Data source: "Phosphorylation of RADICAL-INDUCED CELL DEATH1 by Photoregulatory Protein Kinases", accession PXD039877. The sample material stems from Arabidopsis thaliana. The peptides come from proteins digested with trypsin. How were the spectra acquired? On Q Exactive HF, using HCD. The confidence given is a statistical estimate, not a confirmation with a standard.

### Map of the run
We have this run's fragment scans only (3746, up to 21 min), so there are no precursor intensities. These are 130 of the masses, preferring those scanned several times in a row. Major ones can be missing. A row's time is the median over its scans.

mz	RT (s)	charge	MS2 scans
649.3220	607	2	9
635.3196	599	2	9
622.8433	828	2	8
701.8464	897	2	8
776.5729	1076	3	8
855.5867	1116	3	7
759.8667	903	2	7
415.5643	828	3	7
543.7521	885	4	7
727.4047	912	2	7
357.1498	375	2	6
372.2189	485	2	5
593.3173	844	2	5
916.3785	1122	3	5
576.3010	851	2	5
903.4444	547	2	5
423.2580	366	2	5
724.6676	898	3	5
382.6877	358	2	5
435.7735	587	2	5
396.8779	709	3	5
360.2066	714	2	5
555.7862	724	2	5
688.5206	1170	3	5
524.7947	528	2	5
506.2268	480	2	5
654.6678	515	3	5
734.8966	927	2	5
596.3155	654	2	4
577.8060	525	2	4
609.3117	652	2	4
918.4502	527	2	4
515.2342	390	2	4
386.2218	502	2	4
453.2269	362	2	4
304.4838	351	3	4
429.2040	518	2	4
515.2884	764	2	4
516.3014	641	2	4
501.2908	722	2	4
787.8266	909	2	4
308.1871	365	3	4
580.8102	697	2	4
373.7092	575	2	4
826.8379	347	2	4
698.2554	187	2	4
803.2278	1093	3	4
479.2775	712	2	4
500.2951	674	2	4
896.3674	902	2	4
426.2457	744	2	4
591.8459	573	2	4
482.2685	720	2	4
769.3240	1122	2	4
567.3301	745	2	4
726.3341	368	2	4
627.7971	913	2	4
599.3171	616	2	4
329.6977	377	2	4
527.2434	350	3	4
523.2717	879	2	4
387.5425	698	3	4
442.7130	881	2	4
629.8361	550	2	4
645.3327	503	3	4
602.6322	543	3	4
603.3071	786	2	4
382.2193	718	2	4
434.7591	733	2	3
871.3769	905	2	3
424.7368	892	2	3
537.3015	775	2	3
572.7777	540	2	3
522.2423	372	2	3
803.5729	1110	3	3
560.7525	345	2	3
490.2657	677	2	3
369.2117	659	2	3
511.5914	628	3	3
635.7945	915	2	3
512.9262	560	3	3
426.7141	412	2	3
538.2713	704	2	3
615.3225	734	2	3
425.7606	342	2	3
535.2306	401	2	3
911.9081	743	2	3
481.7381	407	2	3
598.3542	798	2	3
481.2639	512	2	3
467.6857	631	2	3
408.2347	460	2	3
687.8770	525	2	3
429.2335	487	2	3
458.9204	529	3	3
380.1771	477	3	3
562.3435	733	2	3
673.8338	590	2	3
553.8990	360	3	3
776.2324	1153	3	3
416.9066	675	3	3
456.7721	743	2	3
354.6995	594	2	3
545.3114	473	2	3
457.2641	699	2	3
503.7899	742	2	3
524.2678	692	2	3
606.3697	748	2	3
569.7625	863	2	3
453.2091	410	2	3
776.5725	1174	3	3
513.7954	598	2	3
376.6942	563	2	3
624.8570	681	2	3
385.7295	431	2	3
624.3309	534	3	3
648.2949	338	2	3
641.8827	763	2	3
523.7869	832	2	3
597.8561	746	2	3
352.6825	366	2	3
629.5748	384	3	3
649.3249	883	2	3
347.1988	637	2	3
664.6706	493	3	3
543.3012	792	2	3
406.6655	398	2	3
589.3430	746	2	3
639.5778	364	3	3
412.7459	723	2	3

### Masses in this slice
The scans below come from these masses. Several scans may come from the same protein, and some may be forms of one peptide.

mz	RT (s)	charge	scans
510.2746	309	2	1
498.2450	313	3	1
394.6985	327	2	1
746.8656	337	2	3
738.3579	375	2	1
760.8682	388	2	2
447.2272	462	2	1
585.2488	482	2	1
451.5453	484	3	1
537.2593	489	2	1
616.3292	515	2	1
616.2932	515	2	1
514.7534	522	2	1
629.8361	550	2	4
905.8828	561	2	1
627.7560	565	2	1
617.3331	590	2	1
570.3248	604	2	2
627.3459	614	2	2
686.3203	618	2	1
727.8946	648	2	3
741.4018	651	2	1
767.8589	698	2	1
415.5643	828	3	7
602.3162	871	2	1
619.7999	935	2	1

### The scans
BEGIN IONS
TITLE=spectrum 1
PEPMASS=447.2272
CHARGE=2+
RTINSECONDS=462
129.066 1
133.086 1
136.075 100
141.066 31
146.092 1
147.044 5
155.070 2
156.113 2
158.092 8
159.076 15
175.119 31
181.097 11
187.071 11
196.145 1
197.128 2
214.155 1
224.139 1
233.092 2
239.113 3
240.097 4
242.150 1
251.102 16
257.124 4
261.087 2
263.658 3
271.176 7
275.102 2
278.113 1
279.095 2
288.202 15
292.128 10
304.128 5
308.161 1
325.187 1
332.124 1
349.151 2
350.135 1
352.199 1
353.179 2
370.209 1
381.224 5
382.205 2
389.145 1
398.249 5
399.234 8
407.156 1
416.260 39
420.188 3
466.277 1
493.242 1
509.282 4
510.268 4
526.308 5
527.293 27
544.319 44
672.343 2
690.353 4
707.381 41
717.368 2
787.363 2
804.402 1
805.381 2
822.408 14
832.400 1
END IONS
Sequences that fit:
* ADYQQLR | 99%
Protein: Inactive poly [ADP-ribose] polymerase RCD1 (RCD1, Q8RY59)
Labelled peaks: y1 = 175.119; y2 = 288.202; y3 = 416.260; y4 = 544.319; y5 = 707.381; y6 = 822.408; b2 = 187.071; b3 = 350.135; y1-NH3 = 158.092; y2-NH3 = 271.176; y3-H2O = 398.249; y3-NH3 = 399.234; y4-H2O = 526.308; y4-NH3 = 527.293; y5-NH3 = 690.353; y6-H2O = 804.402; y6-NH3 = 805.381; b3-H2O = 332.124; a2 = 159.076; internal QL-CO = 214.155; internal QL = 242.150; internal DY-CO = 251.102; internal QQ = 257.124; internal DY = 279.095; internal YQ = 292.128; internal QQL = 370.209; internal DYQ = 407.156; internal YQQ = 420.188; imm. Y = 136.075

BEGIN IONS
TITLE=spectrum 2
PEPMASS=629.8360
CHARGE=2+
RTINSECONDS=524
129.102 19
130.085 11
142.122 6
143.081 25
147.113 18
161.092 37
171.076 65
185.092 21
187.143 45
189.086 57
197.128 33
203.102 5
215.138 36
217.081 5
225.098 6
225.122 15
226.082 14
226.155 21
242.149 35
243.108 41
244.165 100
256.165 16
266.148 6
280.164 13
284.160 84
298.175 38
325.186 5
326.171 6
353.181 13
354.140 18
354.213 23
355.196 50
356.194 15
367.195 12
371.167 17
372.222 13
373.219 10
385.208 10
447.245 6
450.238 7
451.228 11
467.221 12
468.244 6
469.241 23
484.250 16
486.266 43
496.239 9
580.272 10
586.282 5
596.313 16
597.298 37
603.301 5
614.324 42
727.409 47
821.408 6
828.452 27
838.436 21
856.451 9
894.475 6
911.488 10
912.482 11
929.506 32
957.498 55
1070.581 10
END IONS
Sequences that fit:
* STITT[+27.9949]LQNQPK | 50%
* STIT[+27.9949]TLQNQPK | 40%
These differ only in where the modification sits.
Protein: Inactive poly [ADP-ribose] polymerase RCD1 (RCD1, Q8RY59)
Labelled peaks, assuming the first: y1 = 147.113; y2 = 244.165; y3 = 372.222; y4 = 486.266; y5 = 614.324; y6 = 727.409; y7 = 856.451; y8 = 957.498; y9 = 1070.581; b2 = 189.086; y1-H2O = 129.102; y1-NH3 = 130.085; y2-H2O = 226.155; y3-H2O = 354.213; y3-NH3 = 355.196; y4-NH3 = 469.241; y5-NH3 = 597.298; y7-H2O = 838.436; b2-H2O = 171.076; b3-H2O = 284.160; b4-H2O = 385.208; a2 = 161.092; internal TI-CO = 187.143; internal TI-H2O = 197.128; internal TI = 215.138; internal LQ = 242.149; internal QN = 243.108; internal LQN = 356.194; internal QNQ = 371.167; internal LQNQ = 484.250

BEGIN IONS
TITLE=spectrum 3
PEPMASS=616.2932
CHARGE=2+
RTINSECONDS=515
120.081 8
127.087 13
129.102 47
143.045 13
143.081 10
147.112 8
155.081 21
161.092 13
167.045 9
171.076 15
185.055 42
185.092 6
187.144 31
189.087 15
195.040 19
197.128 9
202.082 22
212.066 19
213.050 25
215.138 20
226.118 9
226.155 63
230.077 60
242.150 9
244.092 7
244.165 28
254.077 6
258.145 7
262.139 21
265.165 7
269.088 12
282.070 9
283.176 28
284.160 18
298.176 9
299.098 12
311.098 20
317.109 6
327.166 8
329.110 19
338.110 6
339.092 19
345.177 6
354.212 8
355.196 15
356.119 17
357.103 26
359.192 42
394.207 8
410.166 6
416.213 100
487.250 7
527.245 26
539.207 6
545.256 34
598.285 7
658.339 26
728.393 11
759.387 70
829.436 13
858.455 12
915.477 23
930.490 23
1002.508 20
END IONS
Sequences that fit:
* DNSGVTLEGPKD | 99%
Protein: Inactive poly [ADP-ribose] polymerase RCD1 (RCD1, Q8RY59)
Labelled peaks: y2 = 262.139; y3 = 359.192; y4 = 416.213; y5 = 545.256; y6 = 658.339; y7 = 759.387; y8 = 858.455; y9 = 915.477; y10 = 1002.508; b2 = 230.077; b3 = 317.109; y5-H2O = 527.245; b2-H2O = 212.066; b2-NH3 = 213.050; b3-H2O = 299.098; b4-H2O = 356.119; b4-NH3 = 357.103; a2 = 202.082; internal GP-CO = 127.087; internal GP = 155.081; internal TL-CO = 187.144; internal TL-H2O = 197.128; internal TL = 215.138; internal PK = 226.155; internal GVT = 258.145; internal GPK = 283.176; internal SGVT = 345.177

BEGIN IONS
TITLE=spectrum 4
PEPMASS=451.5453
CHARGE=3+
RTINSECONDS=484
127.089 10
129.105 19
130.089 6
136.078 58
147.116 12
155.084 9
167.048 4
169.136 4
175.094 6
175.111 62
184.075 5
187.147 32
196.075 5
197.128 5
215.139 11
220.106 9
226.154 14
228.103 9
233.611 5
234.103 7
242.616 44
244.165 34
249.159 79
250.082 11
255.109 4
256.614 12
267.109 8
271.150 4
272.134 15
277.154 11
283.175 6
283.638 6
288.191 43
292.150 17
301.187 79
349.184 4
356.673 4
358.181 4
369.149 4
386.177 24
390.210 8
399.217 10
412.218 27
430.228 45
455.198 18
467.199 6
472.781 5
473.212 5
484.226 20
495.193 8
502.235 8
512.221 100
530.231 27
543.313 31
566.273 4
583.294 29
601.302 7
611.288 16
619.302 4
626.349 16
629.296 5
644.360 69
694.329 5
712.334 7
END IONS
Sequences that fit: not identified

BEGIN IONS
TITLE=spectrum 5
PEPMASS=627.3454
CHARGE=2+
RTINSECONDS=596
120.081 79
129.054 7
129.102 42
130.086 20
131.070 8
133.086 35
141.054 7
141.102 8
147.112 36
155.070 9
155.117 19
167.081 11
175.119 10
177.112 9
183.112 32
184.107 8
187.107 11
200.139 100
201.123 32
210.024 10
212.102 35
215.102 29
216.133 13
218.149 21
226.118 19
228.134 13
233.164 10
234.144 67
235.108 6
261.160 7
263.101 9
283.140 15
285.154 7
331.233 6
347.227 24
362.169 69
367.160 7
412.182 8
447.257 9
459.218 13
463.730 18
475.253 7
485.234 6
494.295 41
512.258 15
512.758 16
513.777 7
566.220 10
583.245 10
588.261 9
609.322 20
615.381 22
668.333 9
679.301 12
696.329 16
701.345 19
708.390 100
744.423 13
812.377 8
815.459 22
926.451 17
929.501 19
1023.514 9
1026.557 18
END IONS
Sequences that fit:
* NLPNAEGNLIAK | 99%
Protein: Inactive poly [ADP-ribose] polymerase RCD1 (RCD1, Q8RY59)
Labelled peaks: y1 = 147.112; y2 = 218.149; y3 = 331.233; y6 = 615.381; y7 = 744.423; y8 = 815.459; y9 = 929.501; y10 = 1026.557; y10 2+ = 513.777; b2 = 228.134; b7 = 696.329; y1-H2O = 129.102; y1-NH3 = 130.086; y2-NH3 = 201.123; b7-NH3 = 679.301; a2 = 200.139; a7 = 668.333; internal PNA = 283.140; internal GNL = 285.154; internal PNAE = 412.182; internal PNAEGN = 583.245

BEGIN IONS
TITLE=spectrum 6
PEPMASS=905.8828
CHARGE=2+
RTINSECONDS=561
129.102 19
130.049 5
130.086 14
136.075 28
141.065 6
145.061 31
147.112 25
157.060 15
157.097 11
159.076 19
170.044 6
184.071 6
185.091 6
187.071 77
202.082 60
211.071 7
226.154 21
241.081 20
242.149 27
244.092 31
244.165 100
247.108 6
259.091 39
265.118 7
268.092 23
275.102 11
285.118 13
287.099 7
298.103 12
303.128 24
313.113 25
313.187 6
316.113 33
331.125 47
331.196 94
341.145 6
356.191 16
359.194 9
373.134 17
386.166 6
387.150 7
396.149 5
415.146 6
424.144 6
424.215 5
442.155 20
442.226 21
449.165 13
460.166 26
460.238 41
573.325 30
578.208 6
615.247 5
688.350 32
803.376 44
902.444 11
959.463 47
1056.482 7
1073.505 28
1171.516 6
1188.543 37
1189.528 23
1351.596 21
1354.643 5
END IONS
Sequences that fit:
* SGGEEYDNGVDDIESPK | 99%
Protein: Inactive poly [ADP-ribose] polymerase RCD1 (RCD1, Q8RY59)
Labelled peaks: y1 = 147.112; y2 = 244.165; y3 = 331.196; y4 = 460.238; y5 = 573.325; y6 = 688.350; y7 = 803.376; y8 = 902.444; y9 = 959.463; y10 = 1073.505; y11 = 1188.543; y12 = 1351.596; b2 = 145.061; b3 = 202.082; b4 = 331.125; b5 = 460.166; y1-H2O = 129.102; y1-NH3 = 130.086; y2-H2O = 226.154; y3-H2O = 313.187; y4-H2O = 442.226; y10-NH3 = 1056.482; y11-NH3 = 1171.516; b3-H2O = 184.071; b4-H2O = 313.113; b5-H2O = 442.155; a4 = 303.128; internal GV = 157.097; internal GE-CO = 159.076; internal SP = 185.091; internal GE = 187.071; internal EE-H2O = 241.081; internal GGE = 244.092; internal EE = 259.091; internal DNG = 287.099; internal GEE-H2O = 298.103; internal GEE = 316.113; internal GGEE = 373.134; internal DNGV = 386.166; internal GVDD = 387.150; imm. Y = 136.075

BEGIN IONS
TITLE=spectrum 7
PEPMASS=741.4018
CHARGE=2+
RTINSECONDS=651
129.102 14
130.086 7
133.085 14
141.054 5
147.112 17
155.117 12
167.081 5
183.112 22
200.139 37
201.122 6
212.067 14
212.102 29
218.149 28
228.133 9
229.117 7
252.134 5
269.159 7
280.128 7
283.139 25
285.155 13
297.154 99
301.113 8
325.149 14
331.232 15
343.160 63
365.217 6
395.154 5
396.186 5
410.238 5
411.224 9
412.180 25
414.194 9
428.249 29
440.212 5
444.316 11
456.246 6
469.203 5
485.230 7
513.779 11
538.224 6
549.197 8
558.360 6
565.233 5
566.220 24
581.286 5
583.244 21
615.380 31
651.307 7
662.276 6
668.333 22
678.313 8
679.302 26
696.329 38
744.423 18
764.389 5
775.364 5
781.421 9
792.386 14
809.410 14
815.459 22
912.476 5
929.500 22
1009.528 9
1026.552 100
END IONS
Against scan 5, this peptide measures about 228.11 Da heavier. The peaks in common include that scan's y2, y3, y6, y7, y8, y9, y10 and y10 2+. Moved by the same mass: scan 5's b2 to 456.246 (b4 here).
Sequences that fit:
* [+27.9949]-LSNLPNAEGNLIAK | 80%
* LS[+27.9949]NLPNAEGNLIAK | 10%
* anything else | 10%
These differ only in where the modification sits.
Protein: Inactive poly [ADP-ribose] polymerase RCD1 (RCD1, Q8RY59)
Labelled peaks, assuming the first: y1 = 147.112; y2 = 218.149; y3 = 331.232; y4 = 444.316; y5 = 558.360; y6 = 615.380; y7 = 744.423; y8 = 815.459; y9 = 929.500; y10 = 1026.552; y10 2+ = 513.779; b2 = 229.117; b3 = 343.160; b4 = 456.246; y1-H2O = 129.102; y1-NH3 = 130.086; y2-H2O = 200.139; y9-NH3 = 912.476; y10-NH3 = 1009.528; b3-H2O = 325.149; a2 = 201.122; a4 = 428.249; internal PNA = 283.139; internal GNL = 285.155; internal EGN = 301.113; internal PNAE = 412.180; internal EGNL = 414.194; internal PNAEG = 469.203; internal PNAEGN = 583.244

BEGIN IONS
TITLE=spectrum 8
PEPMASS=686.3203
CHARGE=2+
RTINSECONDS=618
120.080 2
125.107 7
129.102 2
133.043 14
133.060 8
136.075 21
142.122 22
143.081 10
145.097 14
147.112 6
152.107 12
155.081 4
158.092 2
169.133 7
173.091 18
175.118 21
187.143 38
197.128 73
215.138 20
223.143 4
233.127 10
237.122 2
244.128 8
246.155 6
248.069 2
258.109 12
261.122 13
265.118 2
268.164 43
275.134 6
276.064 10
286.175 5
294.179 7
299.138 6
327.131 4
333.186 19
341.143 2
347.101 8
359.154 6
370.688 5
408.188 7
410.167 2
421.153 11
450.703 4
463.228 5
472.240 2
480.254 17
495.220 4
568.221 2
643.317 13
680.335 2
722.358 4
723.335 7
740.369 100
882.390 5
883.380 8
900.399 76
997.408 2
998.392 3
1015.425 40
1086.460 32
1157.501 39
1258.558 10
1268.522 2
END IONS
Sequences that fit:
* LTAADC[+57.0215]PYFSAR | 99%
Protein: Inactive poly [ADP-ribose] polymerase RCD1 (RCD1, Q8RY59)
Labelled peaks: y1 = 175.118; y2 = 246.155; y3 = 333.186; y4 = 480.254; y5 = 643.317; y6 = 740.369; y6 2+ = 370.688; y7 = 900.399; y7 2+ = 450.703; y8 = 1015.425; y9 = 1086.460; y10 = 1157.501; b2 = 215.138; b3 = 286.175; b5 = 472.240; y1-NH3 = 158.092; y4-NH3 = 463.228; y6-H2O = 722.358; y7-H2O = 882.390; y7-NH3 = 883.380; y8-H2O = 997.408; y8-NH3 = 998.392; b2-H2O = 197.128; b3-H2O = 268.164; a2 = 187.143; internal AA = 143.081; internal TA-CO = 145.097; internal TA-H2O = 155.081; internal TA = 173.091; internal PY-CO = 233.127; internal TAA = 244.128; internal DC[+57.0215]-CO = 248.069; internal AAD = 258.109; internal PY = 261.122; internal DC[+57.0215] = 276.064; internal ADC[+57.0215] = 347.101; internal TAAD = 359.154; internal PYF = 408.188; internal C[+57.0215]PY = 421.153; internal PYFS = 495.220; internal C[+57.0215]PYF = 568.221; imm. F = 120.080; imm. C(cam) = 133.043; imm. Y = 136.075

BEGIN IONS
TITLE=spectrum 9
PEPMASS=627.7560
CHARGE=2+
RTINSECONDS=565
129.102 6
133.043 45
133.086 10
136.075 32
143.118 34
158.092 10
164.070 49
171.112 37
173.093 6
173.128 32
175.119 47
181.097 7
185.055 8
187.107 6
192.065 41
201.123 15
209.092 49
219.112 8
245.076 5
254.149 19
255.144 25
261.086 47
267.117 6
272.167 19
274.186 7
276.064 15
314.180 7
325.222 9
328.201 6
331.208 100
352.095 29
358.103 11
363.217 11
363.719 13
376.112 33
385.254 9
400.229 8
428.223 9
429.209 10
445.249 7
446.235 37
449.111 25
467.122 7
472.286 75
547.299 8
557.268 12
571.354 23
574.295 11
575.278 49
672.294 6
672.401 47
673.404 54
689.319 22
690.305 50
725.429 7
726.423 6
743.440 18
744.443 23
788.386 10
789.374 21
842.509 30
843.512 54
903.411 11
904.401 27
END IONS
Sequences that fit:
* [+27.9949]-YC[+57.0215]DVDENGVR | 90%
Protein: Inactive poly [ADP-ribose] polymerase RCD1 (RCD1, Q8RY59)
Labelled peaks: y1 = 175.119; y2 = 274.186; y3 = 331.208; y4 = 445.249; y5 = 574.295; y6 = 689.319; y7 = 788.386; y8 = 903.411; b1 = 192.065; b2 = 352.095; b3 = 467.122; y1-NH3 = 158.092; y3-NH3 = 314.180; y4-NH3 = 428.223; y5-NH3 = 557.268; y6-NH3 = 672.294; b3-H2O = 449.111; a1 = 164.070; imm. C(cam) = 133.043; imm. Y = 136.075

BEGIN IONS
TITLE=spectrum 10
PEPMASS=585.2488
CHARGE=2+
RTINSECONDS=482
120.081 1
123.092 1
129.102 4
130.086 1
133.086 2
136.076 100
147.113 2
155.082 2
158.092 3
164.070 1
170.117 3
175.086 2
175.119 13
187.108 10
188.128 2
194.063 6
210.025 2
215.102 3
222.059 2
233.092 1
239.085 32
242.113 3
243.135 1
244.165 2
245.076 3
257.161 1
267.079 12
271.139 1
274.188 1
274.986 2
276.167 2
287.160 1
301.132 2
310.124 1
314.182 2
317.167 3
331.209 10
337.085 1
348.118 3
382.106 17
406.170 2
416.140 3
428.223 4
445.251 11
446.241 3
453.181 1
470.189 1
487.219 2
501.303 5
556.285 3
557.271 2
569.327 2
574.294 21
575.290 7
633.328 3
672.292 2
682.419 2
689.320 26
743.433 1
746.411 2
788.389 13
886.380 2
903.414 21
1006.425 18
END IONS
Against scan 9, the neutral mass is about 85.01 Da lighter. Shared peaks include that scan's y1, y2, y3, y4, y5, y6, y7 and y8. Moved by the same mass: scan 9's b2 to 267.079, b3 to 382.106.
Sequences that fit:
* YCDVDENGVR | 99%
Protein: Inactive poly [ADP-ribose] polymerase RCD1 (RCD1, Q8RY59)
Labelled peaks: y1 = 175.119; y2 = 274.188; y3 = 331.209; y4 = 445.251; y5 = 574.294; y6 = 689.320; y7 = 788.389; y8 = 903.414; y9 = 1006.425; b2 = 267.079; b3 = 382.106; y1-NH3 = 158.092; y2-NH3 = 257.161; y3-NH3 = 314.182; y4-NH3 = 428.223; y5-H2O = 556.285; y5-NH3 = 557.271; y6-NH3 = 672.292; a2 = 239.085; internal DV-CO = 187.108; internal DV = 215.102; internal DE = 245.076; internal NGV = 271.139; internal DENG = 416.140; imm. Y = 136.076

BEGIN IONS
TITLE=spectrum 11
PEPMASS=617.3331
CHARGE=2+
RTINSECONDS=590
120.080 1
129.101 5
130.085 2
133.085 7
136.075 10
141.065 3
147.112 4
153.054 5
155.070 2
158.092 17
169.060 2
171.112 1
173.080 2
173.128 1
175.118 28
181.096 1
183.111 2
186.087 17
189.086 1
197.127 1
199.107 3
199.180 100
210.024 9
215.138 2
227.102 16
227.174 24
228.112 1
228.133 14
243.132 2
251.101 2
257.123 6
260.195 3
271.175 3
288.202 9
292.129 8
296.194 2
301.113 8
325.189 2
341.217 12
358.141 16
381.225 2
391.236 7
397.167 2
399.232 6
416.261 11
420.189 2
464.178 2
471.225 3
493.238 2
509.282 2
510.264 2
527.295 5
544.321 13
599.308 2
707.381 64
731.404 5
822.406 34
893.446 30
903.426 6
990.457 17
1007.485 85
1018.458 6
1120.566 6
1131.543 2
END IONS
Relative to scan 1, the neutral mass is about 340.21 Da heavier. Recurring here: scan 1's y1, y2, y3, y4, y5 and y6.
Sequences that fit:
* LINADYQQLR | 99%
Protein: Inactive poly [ADP-ribose] polymerase RCD1 (RCD1, Q8RY59)
Labelled peaks: y1 = 175.118; y2 = 288.202; y3 = 416.261; y4 = 544.321; y5 = 707.381; y6 = 822.406; y7 = 893.446; y8 = 1007.485; y9 = 1120.566; b2 = 227.174; b3 = 341.217; y1-NH3 = 158.092; y2-NH3 = 271.175; y3-NH3 = 399.232; y4-NH3 = 527.295; y8-NH3 = 990.457; a2 = 199.180; internal NA = 186.087; internal IN = 228.133; internal QQ = 257.123; internal YQ = 292.129; internal NAD = 301.113; internal YQQ = 420.189; internal NADY = 464.178; imm. Y = 136.075

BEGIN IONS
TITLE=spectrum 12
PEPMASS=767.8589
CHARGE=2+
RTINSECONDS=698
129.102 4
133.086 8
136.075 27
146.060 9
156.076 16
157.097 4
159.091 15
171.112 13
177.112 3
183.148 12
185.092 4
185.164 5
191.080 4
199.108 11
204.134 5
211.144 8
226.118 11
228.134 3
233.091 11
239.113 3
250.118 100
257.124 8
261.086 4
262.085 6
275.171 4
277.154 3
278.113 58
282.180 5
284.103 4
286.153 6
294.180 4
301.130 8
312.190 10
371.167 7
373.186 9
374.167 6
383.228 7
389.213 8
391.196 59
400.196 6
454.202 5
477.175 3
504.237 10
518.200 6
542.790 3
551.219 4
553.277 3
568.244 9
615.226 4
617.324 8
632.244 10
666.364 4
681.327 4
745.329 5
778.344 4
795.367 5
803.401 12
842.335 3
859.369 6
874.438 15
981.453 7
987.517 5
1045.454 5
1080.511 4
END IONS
Sequences that fit:
* NYIVWNINM[+15.9949]NTH | 99%
Protein: Inactive poly [ADP-ribose] polymerase RCD1 (RCD1, Q8RY59)
Labelled peaks: y1 = 156.076; y2 = 257.124; y3 = 371.167; y4 = 518.200; y5 = 632.244; y6 = 745.329; y7 = 859.369; y8 = 1045.454; b2 = 278.113; b3 = 391.196; y2-H2O = 239.113; y4-CH4SO = 454.202; y5-CH4SO = 568.244; y6-CH4SO = 681.327; y7-CH4SO = 795.367; y7-NH3 = 842.335; y8-CH4SO = 981.453; b2-NH3 = 261.086; b3-H2O = 373.186; b3-NH3 = 374.167; a2 = 250.118; internal NI = 228.134; internal NM[+15.9949] = 262.085; internal YI = 277.154; internal VW = 286.153; internal WN = 301.130; internal VWN = 400.196; internal NM[+15.9949]NT = 477.175; imm. Y = 136.075; imm. W = 159.091

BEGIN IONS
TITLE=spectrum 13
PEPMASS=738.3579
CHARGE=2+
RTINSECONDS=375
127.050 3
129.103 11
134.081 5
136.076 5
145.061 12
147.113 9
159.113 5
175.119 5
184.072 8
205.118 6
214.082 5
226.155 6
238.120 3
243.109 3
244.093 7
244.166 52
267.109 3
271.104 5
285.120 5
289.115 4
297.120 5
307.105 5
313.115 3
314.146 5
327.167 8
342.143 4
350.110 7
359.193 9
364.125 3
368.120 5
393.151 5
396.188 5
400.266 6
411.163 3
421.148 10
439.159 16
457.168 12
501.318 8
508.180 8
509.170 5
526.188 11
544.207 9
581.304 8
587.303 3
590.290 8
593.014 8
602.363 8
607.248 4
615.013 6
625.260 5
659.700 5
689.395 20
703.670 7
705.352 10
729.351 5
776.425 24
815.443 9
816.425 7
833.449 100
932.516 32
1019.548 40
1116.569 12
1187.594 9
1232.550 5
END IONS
Sequences that fit:
* GSGSAN[-17.0265]SVGSSTTRPK | 75%
* anything else | 25%
Protein: Inactive poly [ADP-ribose] polymerase RCD1 (RCD1, Q8RY59), if the peptide is right
Labelled peaks: y1 = 147.113; y2 = 244.166; y3 = 400.266; y4 = 501.318; y5 = 602.363; y6 = 689.395; y7 = 776.425; y8 = 833.449; y9 = 932.516; y10 = 1019.548; y11 = 1116.569; y12 = 1187.594; b2 = 145.061; b4 = 289.115; b6 = 457.168; b14 = 1232.550; y1-H2O = 129.103; y2-H2O = 226.155; y8-H2O = 815.443; y8-NH3 = 816.425; b2-H2O = 127.050; b3-H2O = 184.072; b4-H2O = 271.104; b5-H2O = 342.143; b6-H2O = 439.159; b7-H2O = 526.188; b8-H2O = 625.260; parent-H2O 2+ = 729.351; internal GSAN[-17.0265] = 313.115

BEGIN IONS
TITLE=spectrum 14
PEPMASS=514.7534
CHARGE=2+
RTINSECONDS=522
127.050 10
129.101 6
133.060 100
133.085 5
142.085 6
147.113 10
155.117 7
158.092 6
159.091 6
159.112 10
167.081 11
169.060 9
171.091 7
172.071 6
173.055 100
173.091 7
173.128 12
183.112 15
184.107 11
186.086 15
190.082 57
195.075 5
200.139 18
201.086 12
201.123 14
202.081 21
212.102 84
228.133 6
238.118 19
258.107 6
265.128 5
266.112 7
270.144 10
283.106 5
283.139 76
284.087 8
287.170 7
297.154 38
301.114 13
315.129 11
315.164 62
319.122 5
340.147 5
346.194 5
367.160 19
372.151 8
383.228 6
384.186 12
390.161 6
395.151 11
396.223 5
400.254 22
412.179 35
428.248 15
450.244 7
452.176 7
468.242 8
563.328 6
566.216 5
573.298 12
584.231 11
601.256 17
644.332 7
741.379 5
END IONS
Sequences that fit:
* LSNLPNAEGN | 99%
Protein: Inactive poly [ADP-ribose] polymerase RCD1 (RCD1, Q8RY59)
Labelled peaks: y1 = 133.060; y2 = 190.082; y3 = 319.122; y4 = 390.161; y6 = 601.256; b2 = 201.123; b3 = 315.164; b4 = 428.248; y2-H2O = 172.071; y2-NH3 = 173.055; y3-H2O = 301.114; y4-H2O = 372.151; y6-NH3 = 584.231; b2-H2O = 183.112; b3-H2O = 297.154; a2 = 173.128; a3 = 287.170; a4 = 400.254; internal NA-CO = 158.092; internal AE-CO = 173.091; internal PN-CO = 184.107; internal NA = 186.086; internal NL-CO = 200.139; internal AE = 201.086; internal SN = 202.081; internal PN = 212.102; internal NL = 228.133; internal AEG = 258.107; internal PNA = 283.139; internal NAE = 315.129; internal LPNA = 396.223; internal PNAE = 412.179

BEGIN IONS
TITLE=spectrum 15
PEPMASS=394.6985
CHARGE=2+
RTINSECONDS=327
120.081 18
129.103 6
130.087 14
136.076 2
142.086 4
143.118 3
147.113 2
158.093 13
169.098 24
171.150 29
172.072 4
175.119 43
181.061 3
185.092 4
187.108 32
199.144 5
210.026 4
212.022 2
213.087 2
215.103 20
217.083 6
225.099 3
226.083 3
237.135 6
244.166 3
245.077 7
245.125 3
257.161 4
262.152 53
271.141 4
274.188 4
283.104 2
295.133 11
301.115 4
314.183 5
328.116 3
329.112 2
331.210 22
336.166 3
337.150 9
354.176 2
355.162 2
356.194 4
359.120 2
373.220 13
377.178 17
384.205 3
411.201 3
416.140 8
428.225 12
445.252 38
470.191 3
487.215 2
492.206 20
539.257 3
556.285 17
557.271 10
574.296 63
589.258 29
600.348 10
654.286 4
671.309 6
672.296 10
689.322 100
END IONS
Compared with scan 10, this peptide measures about 381.10 Da lighter. Shared peaks include scan 10's y1, y2, y3, y4, y5 and y6.
Sequences that fit:
* VDENGVR | 99%
Protein: Inactive poly [ADP-ribose] polymerase RCD1 (RCD1, Q8RY59)
Labelled peaks: y1 = 175.119; y2 = 274.188; y3 = 331.210; y4 = 445.252; y5 = 574.296; y6 = 689.322; b2 = 215.103; y1-NH3 = 158.093; y2-NH3 = 257.161; y3-NH3 = 314.183; y4-NH3 = 428.225; y5-H2O = 556.285; y5-NH3 = 557.271; y6-H2O = 671.309; y6-NH3 = 672.296; a2 = 187.108; internal NG = 172.072; internal DE-CO = 217.083; internal DE = 245.077; internal NGV = 271.141; internal ENG-H2O = 283.104; internal ENG = 301.115; internal DEN = 359.120; internal DENG = 416.140

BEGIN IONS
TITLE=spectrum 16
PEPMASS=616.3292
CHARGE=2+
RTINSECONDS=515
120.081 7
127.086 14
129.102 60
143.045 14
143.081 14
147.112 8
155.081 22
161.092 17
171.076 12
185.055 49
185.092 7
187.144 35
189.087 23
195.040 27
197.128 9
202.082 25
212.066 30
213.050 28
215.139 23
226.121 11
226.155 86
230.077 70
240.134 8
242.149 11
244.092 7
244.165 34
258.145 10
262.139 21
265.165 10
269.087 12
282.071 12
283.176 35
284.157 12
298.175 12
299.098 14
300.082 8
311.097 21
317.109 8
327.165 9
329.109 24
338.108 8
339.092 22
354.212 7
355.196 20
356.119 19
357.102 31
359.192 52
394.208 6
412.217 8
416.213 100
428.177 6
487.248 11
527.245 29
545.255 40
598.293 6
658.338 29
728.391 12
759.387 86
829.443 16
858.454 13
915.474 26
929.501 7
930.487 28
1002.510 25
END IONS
Sequences that fit:
* STITTLQN[+0.9840]QPK | 85%
* anything else | 15%
Protein: Inactive poly [ADP-ribose] polymerase RCD1 (RCD1, Q8RY59)
Labelled peaks: y1 = 147.112; y2 = 244.165; y4 = 487.248; y6 = 728.391; y7 = 829.443; y8 = 930.487; b2 = 189.087; y1-H2O = 129.102; y2-H2O = 226.155; y3-H2O = 354.212; y3-NH3 = 355.196; b2-H2O = 171.076; b3-H2O = 284.157; a2 = 161.092

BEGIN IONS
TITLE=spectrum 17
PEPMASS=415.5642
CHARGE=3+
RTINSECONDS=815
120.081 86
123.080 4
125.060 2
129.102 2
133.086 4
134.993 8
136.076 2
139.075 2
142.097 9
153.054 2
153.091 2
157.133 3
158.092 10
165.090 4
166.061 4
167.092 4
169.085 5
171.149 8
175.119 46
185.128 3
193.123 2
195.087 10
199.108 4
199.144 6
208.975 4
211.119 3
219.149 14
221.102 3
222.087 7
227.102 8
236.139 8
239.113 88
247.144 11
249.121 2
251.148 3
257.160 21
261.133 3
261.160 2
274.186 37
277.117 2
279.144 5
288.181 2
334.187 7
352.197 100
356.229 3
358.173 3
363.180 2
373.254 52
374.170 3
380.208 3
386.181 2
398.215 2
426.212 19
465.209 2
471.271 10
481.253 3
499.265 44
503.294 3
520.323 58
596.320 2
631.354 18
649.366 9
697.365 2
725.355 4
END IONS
Sequences that fit:
* THIFPEFVVR | 99%
Protein: Inactive poly [ADP-ribose] polymerase RCD1 (RCD1, Q8RY59)
Labelled peaks: y1 = 175.119; y2 = 274.186; y3 = 373.254; y4 = 520.323; y5 = 649.366; b2 = 239.113; b3 = 352.197; b4 = 499.265; b5 = 596.320; b6 = 725.355; b6 2+ = 363.180; y1-NH3 = 158.092; y2-NH3 = 257.160; y3-NH3 = 356.229; y4-NH3 = 503.294; y5-H2O = 631.354; b2-H2O = 221.102; b3-H2O = 334.187; b4-H2O = 481.253; a2 = 211.119; a4 = 471.271; a6 = 697.365; internal VV-CO = 171.149; internal PE-CO = 199.108; internal VV = 199.144; internal FV-CO = 219.149; internal PE = 227.102; internal FV = 247.144; internal EF-CO = 249.121; internal HI = 251.148; internal IF = 261.160; internal EF = 277.117; internal FPE = 374.170; internal HIF = 398.215; imm. F = 120.081

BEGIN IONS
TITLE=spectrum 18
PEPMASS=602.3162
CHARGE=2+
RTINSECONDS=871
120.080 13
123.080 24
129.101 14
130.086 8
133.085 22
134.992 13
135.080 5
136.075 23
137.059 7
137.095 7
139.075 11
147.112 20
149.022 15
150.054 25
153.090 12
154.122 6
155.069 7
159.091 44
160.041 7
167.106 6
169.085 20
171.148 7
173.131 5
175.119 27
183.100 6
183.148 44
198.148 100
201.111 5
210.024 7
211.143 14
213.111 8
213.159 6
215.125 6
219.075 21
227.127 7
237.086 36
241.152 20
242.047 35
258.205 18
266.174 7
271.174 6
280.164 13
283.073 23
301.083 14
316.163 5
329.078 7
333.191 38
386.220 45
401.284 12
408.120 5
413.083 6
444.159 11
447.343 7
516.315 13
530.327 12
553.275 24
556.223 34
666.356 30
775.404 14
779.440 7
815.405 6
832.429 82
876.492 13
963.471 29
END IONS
Sequences that fit:
* [+27.9949]-VIMGNMELLR | 85%
* anything else | 15%
Protein: Inactive poly [ADP-ribose] polymerase RCD1 (RCD1, Q8RY59)
Labelled peaks: y1 = 175.119; y3 = 401.284; y4 = 530.327; y6 = 775.404; y7 = 832.429; y8 = 963.471; b2 = 241.152; y2-NH3 = 271.174; y7-NH3 = 815.405; a2 = 213.159

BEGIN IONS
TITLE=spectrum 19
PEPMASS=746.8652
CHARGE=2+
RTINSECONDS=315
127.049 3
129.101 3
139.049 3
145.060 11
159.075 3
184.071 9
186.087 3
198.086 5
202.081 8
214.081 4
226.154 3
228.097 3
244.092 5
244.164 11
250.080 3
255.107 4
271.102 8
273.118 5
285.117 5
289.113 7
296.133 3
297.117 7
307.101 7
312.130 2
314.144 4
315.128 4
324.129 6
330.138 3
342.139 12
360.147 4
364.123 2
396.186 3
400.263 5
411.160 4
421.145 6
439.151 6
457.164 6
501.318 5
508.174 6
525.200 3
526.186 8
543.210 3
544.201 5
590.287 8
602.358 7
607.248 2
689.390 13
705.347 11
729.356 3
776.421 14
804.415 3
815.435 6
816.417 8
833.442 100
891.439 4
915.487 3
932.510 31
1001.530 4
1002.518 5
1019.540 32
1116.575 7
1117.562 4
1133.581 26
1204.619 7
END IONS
Sequences that fit:
* GSGSANSVGSSTTRPK | 90%
Protein: Inactive poly [ADP-ribose] polymerase RCD1 (RCD1, Q8RY59)
Labelled peaks: y2 = 244.164; y3 = 400.263; y5 = 602.358; y6 = 689.390; y7 = 776.421; y8 = 833.442; y9 = 932.510; y10 = 1019.540; y11 = 1133.581; y12 = 1204.619; b2 = 145.060; b3 = 202.081; b4 = 289.113; b5 = 360.147; y1-H2O = 129.101; y2-H2O = 226.154; y8-H2O = 815.435; y8-NH3 = 816.417; y9-NH3 = 915.487; y10-H2O = 1001.530; y10-NH3 = 1002.518; b2-H2O = 127.049; b3-H2O = 184.071; b4-H2O = 271.102; b5-H2O = 342.139; b6-NH3 = 457.164; b7-H2O = 543.210; b7-NH3 = 544.201; internal SA = 159.075; internal AN = 186.087; internal SAN-H2O = 255.107; internal SAN = 273.118; internal GSAN = 330.138

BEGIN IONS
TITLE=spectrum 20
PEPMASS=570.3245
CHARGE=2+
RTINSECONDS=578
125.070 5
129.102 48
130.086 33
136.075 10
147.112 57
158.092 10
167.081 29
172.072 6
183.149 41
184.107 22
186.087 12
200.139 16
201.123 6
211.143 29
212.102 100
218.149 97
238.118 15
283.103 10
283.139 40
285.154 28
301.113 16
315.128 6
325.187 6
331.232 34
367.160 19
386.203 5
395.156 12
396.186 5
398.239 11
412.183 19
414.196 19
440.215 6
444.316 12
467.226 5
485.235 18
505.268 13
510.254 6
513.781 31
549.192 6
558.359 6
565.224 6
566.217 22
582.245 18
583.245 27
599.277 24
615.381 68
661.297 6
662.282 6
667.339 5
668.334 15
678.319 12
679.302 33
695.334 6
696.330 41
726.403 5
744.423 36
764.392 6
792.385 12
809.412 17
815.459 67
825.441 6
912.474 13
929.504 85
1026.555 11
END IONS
Against scan 5, this peptide measures about 114.04 Da lighter. Recurring here: scan 5's y2, y3, y6, y7, y8, y9, y10 and y10 2+.
Sequences that fit:
* LPNAEGNLIAK | 99%
Protein: Inactive poly [ADP-ribose] polymerase RCD1 (RCD1, Q8RY59)
Labelled peaks: y1 = 147.112; y2 = 218.149; y3 = 331.232; y4 = 444.316; y5 = 558.359; y6 = 615.381; y7 = 744.423; y8 = 815.459; y9 = 929.504; y10 = 1026.555; y10 2+ = 513.781; b2 = 211.143; b3 = 325.187; b7 = 696.330; b8 = 809.412; y1-H2O = 129.102; y1-NH3 = 130.086; y2-H2O = 200.139; y2-NH3 = 201.123; y9-NH3 = 912.474; y10-NH3 2+ = 505.268; b7-H2O = 678.319; b7-NH3 = 679.302; b8-NH3 = 792.385; a2 = 183.149; a7 = 668.334; internal NA-CO = 158.092; internal GN = 172.072; internal PN-CO = 184.107; internal NA = 186.087; internal PN = 212.102; internal EGN-H2O = 283.103; internal PNA = 283.139; internal GNL = 285.154; internal EGN = 301.113; internal NAE = 315.128; internal GNLI = 398.239; internal PNAE = 412.183; internal EGNL = 414.196; internal PNAEGN = 583.245

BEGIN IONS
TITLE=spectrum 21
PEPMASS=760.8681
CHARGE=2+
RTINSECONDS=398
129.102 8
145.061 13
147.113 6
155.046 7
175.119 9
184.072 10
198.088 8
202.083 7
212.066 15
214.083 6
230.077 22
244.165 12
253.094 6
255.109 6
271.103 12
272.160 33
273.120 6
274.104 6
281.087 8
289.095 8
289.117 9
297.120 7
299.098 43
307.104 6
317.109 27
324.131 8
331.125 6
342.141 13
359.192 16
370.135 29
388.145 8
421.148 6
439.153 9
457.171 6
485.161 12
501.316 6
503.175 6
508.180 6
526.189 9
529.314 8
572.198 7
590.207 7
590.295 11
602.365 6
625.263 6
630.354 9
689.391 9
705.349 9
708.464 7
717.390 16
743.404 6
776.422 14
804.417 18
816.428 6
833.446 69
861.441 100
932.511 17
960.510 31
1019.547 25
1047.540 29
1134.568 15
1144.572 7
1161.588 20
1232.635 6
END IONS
Sequences that fit:
* GSGSANS[+27.9949]VGSSTTRPK | 50%
* GSGSANSVGSS[+27.9949]TTRPK | 15%
* GSGSANSVGSST[+27.9949]TRPK | 10%
* GSGSANSVGS[+27.9949]STTRPK | 5%
* anything else | 20%
These differ only in where the modification sits.
Protein: Inactive poly [ADP-ribose] polymerase RCD1 (RCD1, Q8RY59), if the peptide is right
Labelled peaks, assuming the first: y1 = 147.113; y2 = 244.165; y4 = 501.316; y5 = 602.365; y6 = 689.391; y7 = 776.422; y8 = 833.446; y9 = 932.511; y10 = 1047.540; y11 = 1161.588; y12 = 1232.635; b2 = 145.061; b3 = 202.083; b4 = 289.117; y1-H2O = 129.102; y8-NH3 = 816.428; y11-NH3 = 1144.572; b3-H2O = 184.072; b4-H2O = 271.103; b5-H2O = 342.141; b6-NH3 = 457.171; b7-NH3 = 572.198; internal SAN-H2O = 255.109; internal SAN = 273.120; internal SANS[+27.9949] = 388.145

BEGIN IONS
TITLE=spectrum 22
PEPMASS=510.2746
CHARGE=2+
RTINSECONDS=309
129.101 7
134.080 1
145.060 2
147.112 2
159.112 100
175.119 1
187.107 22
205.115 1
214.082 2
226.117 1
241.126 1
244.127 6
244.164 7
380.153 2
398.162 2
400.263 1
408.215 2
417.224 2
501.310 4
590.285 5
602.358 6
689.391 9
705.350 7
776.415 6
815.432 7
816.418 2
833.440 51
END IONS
Compared with scan 19, this peptide measures about 473.18 Da lighter. Shared peaks include scan 19's y2, y3, y5, y6, y7 and y8.
Sequences that fit:
* SVGSSTTRPK | 90%
Protein: Inactive poly [ADP-ribose] polymerase RCD1 (RCD1, Q8RY59)
Labelled peaks: y1 = 147.112; y2 = 244.164; y3 = 400.263; y4 = 501.310; y5 = 602.358; y6 = 689.391; y7 = 776.415; y8 = 833.440; y8 2+ = 417.224; b2 = 187.107; b3 = 244.127; y1-H2O = 129.101; y8-H2O = 815.432; y8-NH3 = 816.418; y8-H2O 2+ = 408.215; b3-H2O = 226.117; a2 = 159.112; internal GS = 145.060

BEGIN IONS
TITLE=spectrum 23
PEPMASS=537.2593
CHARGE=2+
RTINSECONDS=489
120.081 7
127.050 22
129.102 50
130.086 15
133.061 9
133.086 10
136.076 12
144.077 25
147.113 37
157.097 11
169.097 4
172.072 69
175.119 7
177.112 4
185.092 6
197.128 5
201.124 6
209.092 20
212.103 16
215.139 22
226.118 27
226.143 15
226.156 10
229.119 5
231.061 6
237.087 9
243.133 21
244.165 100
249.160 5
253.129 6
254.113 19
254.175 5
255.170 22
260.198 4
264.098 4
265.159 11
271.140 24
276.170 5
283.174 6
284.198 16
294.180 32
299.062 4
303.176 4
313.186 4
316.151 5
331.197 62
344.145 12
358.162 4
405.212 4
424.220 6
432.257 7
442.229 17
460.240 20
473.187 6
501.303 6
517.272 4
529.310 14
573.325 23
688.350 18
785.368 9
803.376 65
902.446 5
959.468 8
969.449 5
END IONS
Compared with scan 6, this peptide measures about 737.25 Da lighter. Shared peaks include that scan's y2, y3, y4, y5, y6, y7, y8 and y9.
Sequences that fit:
* NGVDDIESPK | 99%
Protein: Inactive poly [ADP-ribose] polymerase RCD1 (RCD1, Q8RY59)
Labelled peaks: y1 = 147.113; y2 = 244.165; y3 = 331.197; y4 = 460.240; y5 = 573.325; y6 = 688.350; y7 = 803.376; y8 = 902.446; y9 = 959.468; b2 = 172.072; b3 = 271.140; y1-H2O = 129.102; y1-NH3 = 130.086; y2-H2O = 226.156; y3-H2O = 313.186; y4-H2O = 442.229; y7-H2O = 785.368; b3-H2O = 253.129; b3-NH3 = 254.113; a2 = 144.077; internal GV = 157.097; internal SP = 185.092; internal DI-CO = 201.124; internal IE-CO = 215.139; internal DI = 229.119; internal DD = 231.061; internal IE = 243.133; internal DDI = 344.145; internal DIE = 358.162; internal DDIE = 473.187

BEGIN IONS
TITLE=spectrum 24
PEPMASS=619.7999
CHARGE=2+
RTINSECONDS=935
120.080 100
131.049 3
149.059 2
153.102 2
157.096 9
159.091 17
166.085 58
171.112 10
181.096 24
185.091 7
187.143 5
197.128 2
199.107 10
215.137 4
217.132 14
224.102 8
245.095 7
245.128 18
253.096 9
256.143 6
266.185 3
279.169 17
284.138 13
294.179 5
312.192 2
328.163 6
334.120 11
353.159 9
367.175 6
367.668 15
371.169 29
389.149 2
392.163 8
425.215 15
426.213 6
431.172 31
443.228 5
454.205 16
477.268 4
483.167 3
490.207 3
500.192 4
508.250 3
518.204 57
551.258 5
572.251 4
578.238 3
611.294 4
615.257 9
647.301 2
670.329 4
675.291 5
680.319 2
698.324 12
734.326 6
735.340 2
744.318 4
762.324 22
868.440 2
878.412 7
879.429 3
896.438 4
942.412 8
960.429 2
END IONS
Sequences that fit:
* SPWM[+15.9949]PFPTLF | 99%
Protein: Inactive poly [ADP-ribose] polymerase RCD1 (RCD1, Q8RY59)
Labelled peaks: y1 = 166.085; y2 = 279.169; y4 = 477.268; b2 = 185.091; b3 = 371.169; b4 = 518.204; b5 = 615.257; b6 = 762.324; b8 = 960.429; b3-H2O = 353.159; b4-CH4SO = 454.205; b4-H2O = 500.192; b5-CH4SO = 551.258; b6-CH4SO = 698.324; b6-H2O = 744.318; b8-H2O = 942.412; a2 = 157.096; a4 = 490.207; a6 = 734.326; internal PT-CO = 171.112; internal PT-H2O = 181.096; internal TL-CO = 187.143; internal TL-H2O = 197.128; internal PT = 199.107; internal TL = 215.137; internal PF-CO = 217.132; internal M[+15.9949]P = 245.095; internal PF = 245.128; internal PW-CO = 256.143; internal PW = 284.138; internal PTL-H2O = 294.179; internal PTL = 312.192; internal WM[+15.9949] = 334.120; internal M[+15.9949]PF = 392.163; internal PWM[+15.9949] = 431.172; internal PFPT = 443.228; internal WM[+15.9949]PF = 578.238; internal PWM[+15.9949]PF = 675.291; imm. F = 120.080; imm. W = 159.091

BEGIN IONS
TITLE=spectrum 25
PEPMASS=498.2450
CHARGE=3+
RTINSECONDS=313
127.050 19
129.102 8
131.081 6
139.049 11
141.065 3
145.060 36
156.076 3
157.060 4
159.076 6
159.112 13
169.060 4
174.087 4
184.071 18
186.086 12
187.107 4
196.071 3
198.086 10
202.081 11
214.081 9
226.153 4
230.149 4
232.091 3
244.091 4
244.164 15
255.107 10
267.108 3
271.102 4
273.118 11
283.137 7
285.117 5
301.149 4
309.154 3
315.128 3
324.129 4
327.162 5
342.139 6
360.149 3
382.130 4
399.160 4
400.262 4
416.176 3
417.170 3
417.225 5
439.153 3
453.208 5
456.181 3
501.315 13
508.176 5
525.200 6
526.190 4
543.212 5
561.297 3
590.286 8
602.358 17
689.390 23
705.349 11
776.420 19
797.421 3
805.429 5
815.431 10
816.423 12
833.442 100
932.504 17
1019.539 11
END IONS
Same neutral mass as scan 19, at another charge and at about the same time. Shared peaks include that scan's y2, y3, y5, y6, y7, y8, y9 and y10.
Sequences that fit:
* GSGSANSVGSSTTRPK | 90%
Protein: Inactive poly [ADP-ribose] polymerase RCD1 (RCD1, Q8RY59)
Labelled peaks: y2 = 244.164; y3 = 400.262; y4 = 501.315; y5 = 602.358; y6 = 689.390; y7 = 776.420; y8 = 833.442; y8 2+ = 417.225; y9 = 932.504; y10 = 1019.539; b2 = 145.060; b3 = 202.081; b5 = 360.149; y1-H2O = 129.102; y2-H2O = 226.153; y8-H2O = 815.431; y8-NH3 = 816.423; b2-H2O = 127.050; b3-H2O = 184.071; b4-H2O = 271.102; b5-H2O = 342.139; b6-H2O = 456.181; b7-H2O = 543.212; a3 = 174.087; internal SA-CO = 131.081; internal SA-H2O = 141.065; internal SA = 159.076; internal SV-CO = 159.112; internal AN = 186.086; internal SV = 187.107; internal SGS-H2O = 214.081; internal SGS = 232.091; internal SAN-H2O = 255.107; internal SAN = 273.118; internal NSV-H2O = 283.137; internal NSV = 301.149

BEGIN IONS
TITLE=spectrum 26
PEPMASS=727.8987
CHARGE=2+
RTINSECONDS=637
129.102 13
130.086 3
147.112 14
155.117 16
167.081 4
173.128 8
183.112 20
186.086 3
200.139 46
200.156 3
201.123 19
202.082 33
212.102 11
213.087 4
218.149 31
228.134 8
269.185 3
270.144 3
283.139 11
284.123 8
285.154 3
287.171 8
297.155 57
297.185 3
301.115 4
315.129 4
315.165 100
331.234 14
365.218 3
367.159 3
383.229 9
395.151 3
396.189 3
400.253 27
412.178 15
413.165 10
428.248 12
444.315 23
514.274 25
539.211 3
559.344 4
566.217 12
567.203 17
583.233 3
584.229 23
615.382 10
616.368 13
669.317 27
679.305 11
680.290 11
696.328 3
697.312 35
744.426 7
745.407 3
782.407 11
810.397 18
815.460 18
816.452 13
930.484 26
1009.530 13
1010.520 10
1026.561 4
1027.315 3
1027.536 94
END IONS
Compared with scan 5, this peptide measures about 201.11 Da heavier. The peaks in common include scan 5's y1, y2 and y3.
Sequences that fit:
* LSNLPNAEGN[+0.9840]LIAK | 75%
* LSNLPN[+0.9840]AEGNLIAK | 25%
These differ only in where the modification sits.
Protein: Inactive poly [ADP-ribose] polymerase RCD1 (RCD1, Q8RY59)
Labelled peaks, assuming the first: y1 = 147.112; y2 = 218.149; y3 = 331.234; y4 = 444.315; y5 = 559.344; y6 = 616.368; y7 = 745.407; y8 = 816.452; y9 = 930.484; y10 = 1027.536; y10 2+ = 514.274; b2 = 201.123; b3 = 315.165; b4 = 428.248; y1-H2O = 129.102; y1-NH3 = 130.086; y2-H2O = 200.139; y10-H2O = 1009.530; y10-NH3 = 1010.520; b2-H2O = 183.112; b3-H2O = 297.155; a2 = 173.128; a3 = 287.171; a4 = 400.253; internal NA = 186.086; internal SN = 202.082; internal PN = 212.102; internal NL = 228.134; internal PNA = 283.139; internal NAE = 315.129; internal PNAEGN[+0.9840] = 584.229

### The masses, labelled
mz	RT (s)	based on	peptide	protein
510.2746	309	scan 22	SVGSSTTRPK	RCD1
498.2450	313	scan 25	GSGSANSVGSSTTRPK	RCD1
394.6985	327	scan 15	VDENGVR	RCD1
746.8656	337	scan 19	GSGSANSVGSSTTRPK	RCD1
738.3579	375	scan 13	GSGSAN[-17.0265]SVGSSTTRPK (uncertain)	RCD1, if the peptide is right
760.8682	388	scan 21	GSGSANS[+27.9949]VGSSTTRPK (only a guess)	RCD1, if the peptide is right
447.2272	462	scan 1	ADYQQLR	RCD1
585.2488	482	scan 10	YCDVDENGVR	RCD1
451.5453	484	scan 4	unlabelled	-
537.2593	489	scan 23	NGVDDIESPK	RCD1
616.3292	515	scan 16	STITTLQN[+0.9840]QPK	RCD1
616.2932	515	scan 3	DNSGVTLEGPKD	RCD1
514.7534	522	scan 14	LSNLPNAEGN	RCD1
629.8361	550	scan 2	STITT[+27.9949]LQNQPK (site uncertain)	RCD1
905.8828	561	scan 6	SGGEEYDNGVDDIESPK	RCD1
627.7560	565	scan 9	[+27.9949]-YC[+57.0215]DVDENGVR	RCD1
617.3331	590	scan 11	LINADYQQLR	RCD1
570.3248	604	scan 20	LPNAEGNLIAK	RCD1
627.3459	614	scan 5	NLPNAEGNLIAK	RCD1
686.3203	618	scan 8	LTAADC[+57.0215]PYFSAR	RCD1
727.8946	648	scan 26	LSNLPNAEGN[+0.9840]LIAK (site uncertain)	RCD1
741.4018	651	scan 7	[+27.9949]-LSNLPNAEGNLIAK (site uncertain)	RCD1
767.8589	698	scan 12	NYIVWNINM[+15.9949]NTH	RCD1
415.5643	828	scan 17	THIFPEFVVR	RCD1
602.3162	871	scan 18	[+27.9949]-VIMGNMELLR	RCD1
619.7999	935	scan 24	SPWM[+15.9949]PFPTLF	RCD1

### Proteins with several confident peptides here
- Scans 1, 2, 3, 5, 6, 7, 8, 9, 10, 11, 12, 14, 15, 16, 17, 18, 19, 20, 22, 23, 24, 25 and 26: 19 peptides of Inactive poly [ADP-ribose] polymerase RCD1 (RCD1, Q8RY59). These scans cover residues 366-387, 394-403, 411-447, 450-463, 465-476, 489-514, 528-537 and 561-571 of its 589 residues. Scans 13 and 21 may belong here too.